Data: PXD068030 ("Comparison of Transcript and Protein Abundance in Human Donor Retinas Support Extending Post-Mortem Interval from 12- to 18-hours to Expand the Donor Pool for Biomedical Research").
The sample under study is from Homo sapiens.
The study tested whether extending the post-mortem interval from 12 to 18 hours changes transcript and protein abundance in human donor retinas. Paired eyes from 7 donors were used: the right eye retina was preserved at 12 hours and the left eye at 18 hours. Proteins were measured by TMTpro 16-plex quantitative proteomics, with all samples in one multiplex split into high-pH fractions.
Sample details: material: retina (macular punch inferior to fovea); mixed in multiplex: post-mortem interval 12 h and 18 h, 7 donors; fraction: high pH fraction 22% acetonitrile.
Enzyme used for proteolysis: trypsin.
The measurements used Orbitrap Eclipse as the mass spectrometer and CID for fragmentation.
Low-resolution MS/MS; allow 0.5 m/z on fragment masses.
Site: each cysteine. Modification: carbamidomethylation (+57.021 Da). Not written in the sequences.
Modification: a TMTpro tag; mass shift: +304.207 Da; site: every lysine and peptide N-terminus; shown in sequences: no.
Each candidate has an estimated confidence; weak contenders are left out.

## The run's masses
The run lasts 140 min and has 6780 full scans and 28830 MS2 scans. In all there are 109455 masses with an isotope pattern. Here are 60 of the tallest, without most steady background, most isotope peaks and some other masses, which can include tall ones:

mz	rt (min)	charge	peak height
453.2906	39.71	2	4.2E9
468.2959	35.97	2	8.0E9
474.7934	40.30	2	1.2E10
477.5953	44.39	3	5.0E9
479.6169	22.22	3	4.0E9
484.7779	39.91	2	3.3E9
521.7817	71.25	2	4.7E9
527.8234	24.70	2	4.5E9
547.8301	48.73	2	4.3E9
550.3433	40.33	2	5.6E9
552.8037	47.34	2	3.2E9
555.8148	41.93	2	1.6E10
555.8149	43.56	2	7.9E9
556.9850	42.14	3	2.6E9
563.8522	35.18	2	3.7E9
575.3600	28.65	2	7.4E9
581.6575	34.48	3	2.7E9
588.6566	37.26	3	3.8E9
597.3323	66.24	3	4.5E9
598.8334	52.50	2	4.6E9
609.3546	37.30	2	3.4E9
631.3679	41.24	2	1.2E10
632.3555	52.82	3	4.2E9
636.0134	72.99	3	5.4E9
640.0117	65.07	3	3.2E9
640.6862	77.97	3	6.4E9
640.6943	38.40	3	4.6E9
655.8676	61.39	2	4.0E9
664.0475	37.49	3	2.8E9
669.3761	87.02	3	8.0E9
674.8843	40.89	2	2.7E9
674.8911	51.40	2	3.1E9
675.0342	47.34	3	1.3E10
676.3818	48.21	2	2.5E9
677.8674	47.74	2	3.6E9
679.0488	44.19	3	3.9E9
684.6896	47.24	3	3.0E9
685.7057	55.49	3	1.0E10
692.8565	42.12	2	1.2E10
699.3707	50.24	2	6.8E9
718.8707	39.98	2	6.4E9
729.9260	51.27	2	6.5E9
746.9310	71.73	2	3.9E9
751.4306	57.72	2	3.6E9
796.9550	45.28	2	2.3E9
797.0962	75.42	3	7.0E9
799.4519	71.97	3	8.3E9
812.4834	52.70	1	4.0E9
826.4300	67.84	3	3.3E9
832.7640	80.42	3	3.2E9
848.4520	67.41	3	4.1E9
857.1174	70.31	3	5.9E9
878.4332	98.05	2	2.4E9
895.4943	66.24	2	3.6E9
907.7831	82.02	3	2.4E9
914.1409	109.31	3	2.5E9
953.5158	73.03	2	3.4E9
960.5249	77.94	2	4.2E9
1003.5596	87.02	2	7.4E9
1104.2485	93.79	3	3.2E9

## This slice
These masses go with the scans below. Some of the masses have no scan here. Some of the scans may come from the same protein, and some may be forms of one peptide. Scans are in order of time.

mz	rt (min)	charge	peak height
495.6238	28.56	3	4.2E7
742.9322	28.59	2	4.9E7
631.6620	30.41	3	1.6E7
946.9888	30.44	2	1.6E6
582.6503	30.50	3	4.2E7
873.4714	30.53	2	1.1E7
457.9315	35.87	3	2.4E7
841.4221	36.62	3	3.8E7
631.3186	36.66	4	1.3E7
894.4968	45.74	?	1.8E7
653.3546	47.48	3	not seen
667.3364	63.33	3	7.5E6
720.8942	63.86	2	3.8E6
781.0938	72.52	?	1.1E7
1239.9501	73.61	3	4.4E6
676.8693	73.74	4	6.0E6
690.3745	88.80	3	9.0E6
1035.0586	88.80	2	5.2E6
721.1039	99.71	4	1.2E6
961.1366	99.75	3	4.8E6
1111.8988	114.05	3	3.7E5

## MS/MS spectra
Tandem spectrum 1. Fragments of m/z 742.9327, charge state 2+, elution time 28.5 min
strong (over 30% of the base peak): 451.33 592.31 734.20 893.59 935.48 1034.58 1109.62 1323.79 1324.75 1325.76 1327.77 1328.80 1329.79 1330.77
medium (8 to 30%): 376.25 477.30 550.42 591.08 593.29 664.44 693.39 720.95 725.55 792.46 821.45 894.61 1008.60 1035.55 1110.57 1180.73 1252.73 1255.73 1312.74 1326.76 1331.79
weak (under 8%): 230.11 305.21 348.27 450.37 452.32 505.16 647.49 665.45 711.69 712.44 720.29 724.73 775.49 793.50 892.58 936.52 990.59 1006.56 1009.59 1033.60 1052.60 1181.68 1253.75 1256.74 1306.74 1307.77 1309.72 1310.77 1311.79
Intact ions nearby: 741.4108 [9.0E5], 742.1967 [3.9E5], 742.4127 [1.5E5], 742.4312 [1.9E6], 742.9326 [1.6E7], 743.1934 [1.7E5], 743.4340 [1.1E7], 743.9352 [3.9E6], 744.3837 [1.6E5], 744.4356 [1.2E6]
Call: ATDTQNVK, probability 0.99
Source protein: Guanine nucleotide-binding protein G(t) subunit alpha-1 (GNAT1, P11488) (or a close relative)
Fragment ions: y5 893.59, b3 592.31, b7 1034.58, y1 451.33, precursor-H2O^2+ 734.20, y7 1109.62, b6 935.48, y3 664.44, y2 550.42, b5 821.45, y6 1008.60, b1 376.25, b7 isotope 1035.55, y5 isotope 894.61, b4 693.39, b3 isotope 593.29, b2 477.30, y4 792.46, y7 isotope 1110.57, b6 isotope 936.52, y6-H2O 990.59, y4-NH3 775.49, a7 1006.56, y1 isotope 452.32, a1 348.27, y6 isotope 1009.59, y3-NH3 647.49

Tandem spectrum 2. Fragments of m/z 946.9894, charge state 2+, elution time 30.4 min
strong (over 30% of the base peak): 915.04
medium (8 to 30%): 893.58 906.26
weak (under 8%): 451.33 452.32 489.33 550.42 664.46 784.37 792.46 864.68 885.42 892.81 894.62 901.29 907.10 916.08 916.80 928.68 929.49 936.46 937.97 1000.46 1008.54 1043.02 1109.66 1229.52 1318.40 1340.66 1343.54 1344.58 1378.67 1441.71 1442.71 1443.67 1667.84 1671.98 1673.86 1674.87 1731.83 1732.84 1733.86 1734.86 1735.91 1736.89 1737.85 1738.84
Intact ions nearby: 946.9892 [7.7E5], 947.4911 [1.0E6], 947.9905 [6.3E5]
Relative to scan 1, the neutral mass is about 408.11 Da heavier. The peaks in common include that scan's y1, y2, y3 and y5. Shifted by that mass: that scan's b2 to 885.42 (b5 here), b3 to 1000.46 (b6 here), b7 to 1442.71 (b10 here).
Call: M(ox)TCATDTQNVK, probability 0.99
Source protein: Guanine nucleotide-binding protein G(t) subunit alpha-1 (GNAT1, P11488) (or a close relative)
Fragment ions: y5 893.58, y1 451.33, b10 1442.71, b6 1000.46, y10 1441.71, y3 664.46, y2 550.42, b10 isotope 1443.67, b5 885.42, y5 isotope 894.62

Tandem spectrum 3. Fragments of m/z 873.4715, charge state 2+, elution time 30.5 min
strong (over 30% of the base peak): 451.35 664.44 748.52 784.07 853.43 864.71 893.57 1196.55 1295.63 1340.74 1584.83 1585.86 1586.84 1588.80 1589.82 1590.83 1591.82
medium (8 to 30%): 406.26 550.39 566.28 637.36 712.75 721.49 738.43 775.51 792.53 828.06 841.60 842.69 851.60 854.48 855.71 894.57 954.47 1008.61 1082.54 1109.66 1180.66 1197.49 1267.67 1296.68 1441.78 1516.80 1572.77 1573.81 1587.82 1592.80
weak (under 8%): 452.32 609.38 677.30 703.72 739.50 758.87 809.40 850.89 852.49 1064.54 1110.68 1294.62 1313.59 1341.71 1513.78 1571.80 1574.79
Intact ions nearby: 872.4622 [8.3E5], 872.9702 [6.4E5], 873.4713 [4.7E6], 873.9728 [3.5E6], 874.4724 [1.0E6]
Relative to scan 1, this peptide measures about 261.08 Da heavier. Shared peaks include that scan's y1, y2, y3, y4, y5, y6 and y7. Moved by the same mass: that scan's b1 to 637.36 (b3 here), b2 to 738.43 (b4 here), b3 to 853.43 (b5 here), b4 to 954.47 (b6 here), b5 to 1082.54 (b7 here).
Call: TCATDTQNVK, probability 0.99
Source protein: Guanine nucleotide-binding protein G(t) subunit alpha-1 (GNAT1, P11488) (or a close relative)
Fragment ions: y5 893.57, b5 853.43, b9 1295.63, y1 451.35, y3 664.44, b8 1196.55, precursor-H2O^2+ 864.71, y9 1340.74, b7 1082.54, y7 1109.66, y2 550.39, b9 isotope 1296.68, b4 738.43, y6 1008.61, b3 637.36, b6 954.47, y8 1180.66, y5 isotope 894.57, y4 792.53, b1 406.26, b5 isotope 854.48, b8 isotope 1197.49, b2 566.28, y4-NH3 775.51, a9 1267.67, y1 isotope 452.32, b4 isotope 739.50, y9 isotope 1341.71, y7 isotope 1110.68, b7-H2O 1064.54, a3 609.38

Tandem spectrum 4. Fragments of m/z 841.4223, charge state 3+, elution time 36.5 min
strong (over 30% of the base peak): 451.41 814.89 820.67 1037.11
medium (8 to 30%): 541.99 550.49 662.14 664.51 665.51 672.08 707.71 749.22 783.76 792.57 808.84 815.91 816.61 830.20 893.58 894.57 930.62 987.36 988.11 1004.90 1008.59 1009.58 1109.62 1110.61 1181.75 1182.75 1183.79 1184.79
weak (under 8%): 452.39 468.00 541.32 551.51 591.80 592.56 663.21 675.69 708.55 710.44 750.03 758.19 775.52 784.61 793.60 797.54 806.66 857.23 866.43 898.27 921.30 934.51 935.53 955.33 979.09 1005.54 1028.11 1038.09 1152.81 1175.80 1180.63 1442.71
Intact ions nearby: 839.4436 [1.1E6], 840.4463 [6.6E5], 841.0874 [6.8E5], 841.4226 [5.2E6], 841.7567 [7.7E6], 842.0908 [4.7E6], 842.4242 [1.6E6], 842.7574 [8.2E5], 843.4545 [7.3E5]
Compared with scan 2, this peptide measures about 629.28 Da heavier. Recurring here: scan 2's y1, y2, y3 and y5.
Call: EIYSHM(ox)TCATDTQNVK, probability 0.99
Source protein: Guanine nucleotide-binding protein G(t) subunit alpha-1 (GNAT1, P11488) (or a close relative)
Fragment ions: b11^2+ 814.89, y1 451.41, b14^2+ 987.36, y3 664.51, y5 893.58, b9^2+ 707.71, y5 isotope 894.57, y2 550.49, y6 1008.59, y7 1109.62, y3 isotope 665.51, b8^2+ 672.08, y4 792.57, y6 isotope 1009.58, y1 isotope 452.39, b5 934.51, b4 797.54, y4 isotope 793.60, y4-NH3 775.52, b5^2+ 468.00, y8 1180.63, b6^2+ 541.32, b3 710.44, y2 isotope 551.51, b7^2+ 591.80

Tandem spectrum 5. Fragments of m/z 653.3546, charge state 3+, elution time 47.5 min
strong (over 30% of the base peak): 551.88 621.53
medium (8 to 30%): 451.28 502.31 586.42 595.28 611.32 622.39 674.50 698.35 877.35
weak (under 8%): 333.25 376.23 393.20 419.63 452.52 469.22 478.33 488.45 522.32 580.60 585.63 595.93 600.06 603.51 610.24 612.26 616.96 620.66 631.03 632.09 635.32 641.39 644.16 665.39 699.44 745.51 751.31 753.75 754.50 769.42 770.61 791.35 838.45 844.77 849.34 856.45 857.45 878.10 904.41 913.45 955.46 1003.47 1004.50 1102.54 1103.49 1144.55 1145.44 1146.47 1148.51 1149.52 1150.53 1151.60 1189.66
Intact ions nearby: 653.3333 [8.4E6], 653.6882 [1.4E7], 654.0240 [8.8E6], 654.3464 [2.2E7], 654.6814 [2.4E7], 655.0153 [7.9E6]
Call: NNEELVVSASCK, probability 0.99
Source protein: Zinc finger protein 512 (ZNF512, Q96ME7)
Fragment ions: b9-H2O^2+ 621.53, b7^2+ 551.88, b6^2+ 502.31, y3 698.35, y1 451.28, y2 611.32, b10^2+ 674.50, b8-H2O^2+ 586.42, b8^2+ 595.28, y5 856.45, y4 769.42, b9^2+ 631.03, b7 1102.54, b5 904.41, y3 isotope 699.44, b10-H2O^2+ 665.39, b6 1003.47, y5-H2O 838.45, b11^2+ 754.50, y2 isotope 612.26, y6^2+ 478.33, y6 955.46, y5 isotope 857.45, b6 isotope 1004.50, b7 isotope 1103.49, y4 isotope 770.61

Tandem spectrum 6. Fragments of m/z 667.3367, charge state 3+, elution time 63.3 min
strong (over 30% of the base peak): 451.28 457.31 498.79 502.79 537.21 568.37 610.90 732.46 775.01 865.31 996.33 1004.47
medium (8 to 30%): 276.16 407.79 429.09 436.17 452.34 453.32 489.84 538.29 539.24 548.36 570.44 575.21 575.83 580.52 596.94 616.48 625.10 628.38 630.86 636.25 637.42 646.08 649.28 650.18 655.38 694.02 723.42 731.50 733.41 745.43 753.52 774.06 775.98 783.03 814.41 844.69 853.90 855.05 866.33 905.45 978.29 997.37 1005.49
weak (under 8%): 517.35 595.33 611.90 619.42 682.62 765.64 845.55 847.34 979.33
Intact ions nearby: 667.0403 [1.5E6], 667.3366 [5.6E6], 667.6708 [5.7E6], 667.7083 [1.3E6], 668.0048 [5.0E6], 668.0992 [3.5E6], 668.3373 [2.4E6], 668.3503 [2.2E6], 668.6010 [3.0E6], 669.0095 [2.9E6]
Call: LVVECVMNN(deam)VTCTR, probability 0.70; LVVECVMN(deam)NVTCTR, probability 0.30
Source protein: Fatty acid-binding protein 5 (FABP5, Q01469)
Fragment ions for the leading candidate: b10^2+ 732.46, y4 537.21, y7 865.31, y8 996.33, y8^2+ 498.79, b7^2+ 568.37, b6 1004.47, b10-H2O^2+ 723.42, y4 isotope 538.29, b11^2+ or y13-H2O^2+ 783.03, b5 905.45, y8 isotope 997.37, y3 436.17, y5 636.25, b3 or b8-H2O^2+ 616.48, y7 isotope 866.33, b12-H2O^2+ 853.90, y9^2+ 548.36, b4 745.43, y10^2+ 628.38, b6 isotope 1005.49, y2 276.16, y7-H2O 847.34, b2 517.35

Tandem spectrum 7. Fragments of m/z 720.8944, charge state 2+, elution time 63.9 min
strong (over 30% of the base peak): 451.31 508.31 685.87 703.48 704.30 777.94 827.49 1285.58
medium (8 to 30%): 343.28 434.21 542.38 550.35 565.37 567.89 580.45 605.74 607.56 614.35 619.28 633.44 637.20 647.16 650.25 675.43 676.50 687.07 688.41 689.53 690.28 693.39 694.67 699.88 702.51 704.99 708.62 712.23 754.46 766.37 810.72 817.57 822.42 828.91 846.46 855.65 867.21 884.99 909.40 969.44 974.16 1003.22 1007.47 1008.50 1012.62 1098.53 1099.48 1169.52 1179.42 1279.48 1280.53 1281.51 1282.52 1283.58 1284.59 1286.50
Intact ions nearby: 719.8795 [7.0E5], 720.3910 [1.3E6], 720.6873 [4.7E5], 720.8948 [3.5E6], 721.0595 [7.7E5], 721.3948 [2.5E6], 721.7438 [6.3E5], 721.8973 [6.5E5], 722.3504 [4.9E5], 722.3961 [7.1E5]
Call: EQLFFEAPR, probability 0.90
Source protein: Echinoderm microtubule-associated protein-like 5 (EML5, Q05BV3) (or a close relative)
Fragment ions: b6 1098.53, b4 822.42, y8 1007.47, b7 1169.52, y3 343.28, b3 675.43, y5 619.28, y6 766.37, b1 434.21, y8 isotope 1008.50, b5 969.44, b6 isotope 1099.48

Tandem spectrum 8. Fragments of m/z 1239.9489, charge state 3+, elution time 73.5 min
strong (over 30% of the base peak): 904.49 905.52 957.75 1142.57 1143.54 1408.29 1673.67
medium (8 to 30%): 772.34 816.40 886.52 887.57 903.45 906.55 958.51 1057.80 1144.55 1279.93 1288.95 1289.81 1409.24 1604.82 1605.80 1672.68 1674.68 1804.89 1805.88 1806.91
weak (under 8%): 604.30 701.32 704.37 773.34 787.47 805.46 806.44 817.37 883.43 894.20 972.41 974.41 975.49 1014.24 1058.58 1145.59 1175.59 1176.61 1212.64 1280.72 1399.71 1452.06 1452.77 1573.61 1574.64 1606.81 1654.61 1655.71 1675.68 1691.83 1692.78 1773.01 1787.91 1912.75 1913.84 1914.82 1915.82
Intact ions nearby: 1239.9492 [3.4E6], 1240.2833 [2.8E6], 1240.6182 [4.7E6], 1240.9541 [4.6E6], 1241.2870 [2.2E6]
Call: ALSQTVPSSGTN(deam)GVSLPADCTGAVPAASPDTAAWR, probability 0.75
Source protein: Isoform 2 of Ran-binding protein 3 (RANBP3, Q9H6Z4-2) (or a close relative), if the peptide is right
Fragment ions: b6 904.49, y11 1142.57, y11 isotope 1143.54, b27^2+ 1408.29, b6 isotope 905.52, y19^2+ 957.75, b24^2+ 1288.95, b16 isotope 1805.88, y8 903.45, b16 1804.89, b6-H2O 886.52, y7 816.40, y21^2+ 1057.80, b14 isotope 1605.80, b14 1604.82, b6-H2O isotope 887.57, y7 isotope 817.37, y9 974.41, b5 805.46, y20^2+ 1014.24, b5-H2O 787.47, y19 1913.84, b9 1175.59, y9 isotope 975.49, b15 1691.83, y5 604.30, b15 isotope 1692.78, b16-NH3 1787.91, b5 isotope 806.44, y15-H2O 1452.77, b4 704.37, y6-H2O 701.32

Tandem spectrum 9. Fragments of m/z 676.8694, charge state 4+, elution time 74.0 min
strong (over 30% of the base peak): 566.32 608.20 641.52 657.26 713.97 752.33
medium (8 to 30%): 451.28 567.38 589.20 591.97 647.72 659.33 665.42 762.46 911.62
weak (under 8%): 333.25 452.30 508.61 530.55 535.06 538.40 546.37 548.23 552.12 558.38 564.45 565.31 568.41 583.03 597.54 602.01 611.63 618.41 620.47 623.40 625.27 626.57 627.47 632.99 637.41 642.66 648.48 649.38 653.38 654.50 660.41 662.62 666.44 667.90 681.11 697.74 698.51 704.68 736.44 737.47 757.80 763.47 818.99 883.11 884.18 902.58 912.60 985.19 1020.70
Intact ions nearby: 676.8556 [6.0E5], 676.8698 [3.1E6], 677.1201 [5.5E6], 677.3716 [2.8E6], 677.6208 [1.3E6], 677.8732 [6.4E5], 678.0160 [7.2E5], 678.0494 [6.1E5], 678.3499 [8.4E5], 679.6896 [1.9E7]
Call: DRHPEEGVVAELQGFAVDK, probability 0.99
Source protein: CKLF-like MARVEL transmembrane domain-containing protein 5 (CMTM5, Q96DZ9)
Fragment ions: b17^3+ 713.97, y2 566.32, b18^3+ 752.33, b14^3+ 608.20, b15^3+ 657.26, y1 451.28, y3 665.42, b14^2+ 911.62, b13^3+ 589.20, b11^2+ or y18^3+ 762.46, y2 isotope 567.38, y4 736.44, y3 isotope 666.44, y1 isotope 452.30, y4 isotope 737.47

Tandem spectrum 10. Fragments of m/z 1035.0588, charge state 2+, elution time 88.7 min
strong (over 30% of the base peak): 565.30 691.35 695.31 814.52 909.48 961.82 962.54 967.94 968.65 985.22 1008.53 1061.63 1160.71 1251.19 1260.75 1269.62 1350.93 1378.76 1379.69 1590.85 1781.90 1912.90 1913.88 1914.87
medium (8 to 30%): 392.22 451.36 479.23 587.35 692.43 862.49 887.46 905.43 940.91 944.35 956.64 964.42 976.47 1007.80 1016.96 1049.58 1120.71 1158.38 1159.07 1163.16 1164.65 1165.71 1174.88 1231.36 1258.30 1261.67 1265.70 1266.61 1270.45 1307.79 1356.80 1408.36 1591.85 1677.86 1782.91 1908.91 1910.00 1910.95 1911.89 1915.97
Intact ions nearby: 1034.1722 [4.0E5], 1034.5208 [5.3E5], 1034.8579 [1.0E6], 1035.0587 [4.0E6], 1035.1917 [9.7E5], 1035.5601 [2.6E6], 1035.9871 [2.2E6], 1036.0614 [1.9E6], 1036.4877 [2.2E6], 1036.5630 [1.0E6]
Call: SSPDLTGVVTIYEDLR, probability 0.99
Source protein: Target of Myb1 membrane trafficking protein (TOM1, O60784)
Fragment ions: b7 962.54, y12 1378.76, y14 1590.85, b14 1781.90, b4 691.35, y5 695.31, y8 1008.53, b9 1160.71, y12 isotope 1379.69, y7 909.48, b8 1061.63, y10 1164.65, b14 isotope 1782.91, y15 1677.86, y11 1265.70, b1 392.22, b11-H2O 1356.80, y14 isotope 1591.85, b2 479.23, b6 905.43, y11 isotope 1266.61, a2 451.36, b4 isotope 692.43, y10 isotope 1165.71, b6-H2O 887.46

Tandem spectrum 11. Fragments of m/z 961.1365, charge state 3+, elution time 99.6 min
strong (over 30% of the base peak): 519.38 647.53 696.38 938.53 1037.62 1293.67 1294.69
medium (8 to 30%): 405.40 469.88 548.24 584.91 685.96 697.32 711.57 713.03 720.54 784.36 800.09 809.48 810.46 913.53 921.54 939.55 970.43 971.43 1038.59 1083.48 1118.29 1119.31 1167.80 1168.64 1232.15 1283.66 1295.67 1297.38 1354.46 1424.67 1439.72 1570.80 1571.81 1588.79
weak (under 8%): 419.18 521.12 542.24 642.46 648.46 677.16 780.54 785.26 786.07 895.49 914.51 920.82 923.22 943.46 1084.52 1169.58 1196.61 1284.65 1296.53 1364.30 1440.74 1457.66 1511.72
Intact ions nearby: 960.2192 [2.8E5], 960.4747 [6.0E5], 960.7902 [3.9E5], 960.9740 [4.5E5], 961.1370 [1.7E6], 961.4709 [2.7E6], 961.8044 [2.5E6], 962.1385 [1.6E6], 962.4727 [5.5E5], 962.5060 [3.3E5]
Call: DYIIEVMDSSMPLIGEHVEEDR, probability 0.99
Source protein: Synapsin-3 (SYN3, O14994)
Fragment ions: y11 1293.67, y11^2+ 647.53, y11 isotope 1294.69, b6^2+ 519.38, b3 696.38, b5 938.53, b6 1037.62, y8 970.43, b4 809.48, b7^2+ 584.91, b8 1283.66, y6 784.36, y14^2+ 800.09, b21^2+ 1354.46, b11-H2O 1570.80, b18^2+ 1167.80, b5 isotope 939.55, y9 1083.48, y8 isotope 971.43, b6 isotope 1038.59, b11-H2O isotope 1571.81, b4 isotope 810.46, b11 1588.79, b17^2+ 1118.29, b4^2+ 405.40, b3 isotope 697.32, y7 913.53, y4 548.24, y12^2+ 713.03, b10-H2O 1439.72, y12 1424.67, y16^2+ 923.22, b11-H2O^2+ 786.07, y9^2+ 542.24, y6 isotope 785.26, y7-H2O 895.49, b8 isotope 1284.65, b10-H2O isotope 1440.74, y7 isotope 914.51, y3 419.18, y10 1196.61, y13 1511.72, b10 1457.66

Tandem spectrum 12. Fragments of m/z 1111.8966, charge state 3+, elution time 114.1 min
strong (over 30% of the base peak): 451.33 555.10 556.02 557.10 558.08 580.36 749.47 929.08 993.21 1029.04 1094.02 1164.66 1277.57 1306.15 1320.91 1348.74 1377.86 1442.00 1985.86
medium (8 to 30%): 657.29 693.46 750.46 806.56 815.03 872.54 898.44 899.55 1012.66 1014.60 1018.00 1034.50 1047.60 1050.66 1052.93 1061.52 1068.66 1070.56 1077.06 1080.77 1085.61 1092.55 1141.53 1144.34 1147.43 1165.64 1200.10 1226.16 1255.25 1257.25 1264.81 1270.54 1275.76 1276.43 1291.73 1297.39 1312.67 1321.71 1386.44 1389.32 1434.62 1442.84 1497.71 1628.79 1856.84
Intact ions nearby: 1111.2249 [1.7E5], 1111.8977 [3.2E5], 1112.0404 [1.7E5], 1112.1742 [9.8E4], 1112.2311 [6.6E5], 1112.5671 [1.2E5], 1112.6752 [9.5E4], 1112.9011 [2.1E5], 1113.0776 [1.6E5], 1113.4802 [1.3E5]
Call: TTCTMLEEQVMDLEALNDELLEK, probability 0.99
Source protein: Citron Rho-interacting kinase (CIT, O14578)
Fragment ions: b15^2+ 1029.04, b13^2+ 929.08, y1 451.33, b10^2+ 749.47, y7 1164.66, b14^2+ 993.21, b14 1985.86, b22^2+ 1442.00, y2 580.36, y9 1348.74, b21^2+ 1377.86, b20^2+ 1320.91, y8 1277.57, y3 693.46, b10 1497.71, b12^2+ 872.54, b13 1856.84, y6 1050.66, b16^2+ 1085.61, b7 1141.53, b19^2+ 1264.81, b11^2+ 815.03, b5 899.55, b18^2+ 1200.10, y7 isotope 1165.64, y4 806.56, b11 1628.79, b8 1270.54

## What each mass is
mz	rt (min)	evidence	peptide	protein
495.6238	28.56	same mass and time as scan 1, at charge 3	ATDTQNVK	GNAT1 (or a close relative)
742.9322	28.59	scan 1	ATDTQNVK	GNAT1 (or a close relative)
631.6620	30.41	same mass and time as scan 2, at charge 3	M(ox)TCATDTQNVK	GNAT1 (or a close relative)
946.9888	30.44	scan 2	M(ox)TCATDTQNVK	GNAT1 (or a close relative)
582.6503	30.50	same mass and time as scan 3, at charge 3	TCATDTQNVK	GNAT1 (or a close relative)
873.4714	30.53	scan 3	TCATDTQNVK	GNAT1 (or a close relative)
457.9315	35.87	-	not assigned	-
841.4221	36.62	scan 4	EIYSHM(ox)TCATDTQNVK	GNAT1 (or a close relative)
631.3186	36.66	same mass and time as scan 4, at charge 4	EIYSHM(ox)TCATDTQNVK	GNAT1 (or a close relative)
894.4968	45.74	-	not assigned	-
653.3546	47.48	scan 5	NNEELVVSASCK	ZNF512
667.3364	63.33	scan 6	LVVECVMNN(deam)VTCTR (site uncertain)	FABP5
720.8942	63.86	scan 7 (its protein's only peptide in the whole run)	EQLFFEAPR	EML5 (or a close relative) (rests on one peptide)
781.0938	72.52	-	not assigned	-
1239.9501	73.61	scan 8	ALSQTVPSSGTN(deam)GVSLPADCTGAVPAASPDTAAWR (uncertain)	RANBP3 (or a close relative), if the peptide is right
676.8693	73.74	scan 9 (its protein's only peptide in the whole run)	DRHPEEGVVAELQGFAVDK	CMTM5 (rests on one peptide)
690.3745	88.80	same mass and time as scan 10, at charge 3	SSPDLTGVVTIYEDLR	TOM1
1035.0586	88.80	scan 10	SSPDLTGVVTIYEDLR	TOM1
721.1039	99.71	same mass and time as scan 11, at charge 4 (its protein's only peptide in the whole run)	DYIIEVMDSSMPLIGEHVEEDR	SYN3 (rests on one peptide)
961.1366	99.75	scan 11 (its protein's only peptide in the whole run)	DYIIEVMDSSMPLIGEHVEEDR	SYN3 (rests on one peptide)
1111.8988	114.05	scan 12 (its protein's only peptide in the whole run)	TTCTMLEEQVMDLEALNDELLEK	CIT (rests on one peptide)

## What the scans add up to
- Scans 1, 2, 3 and 4: 4 peptides of Guanine nucleotide-binding protein G(t) subunit alpha-1 (GNAT1, P11488). These scans cover residues 314-329 of its 350 residues. Each could also come from a close relative.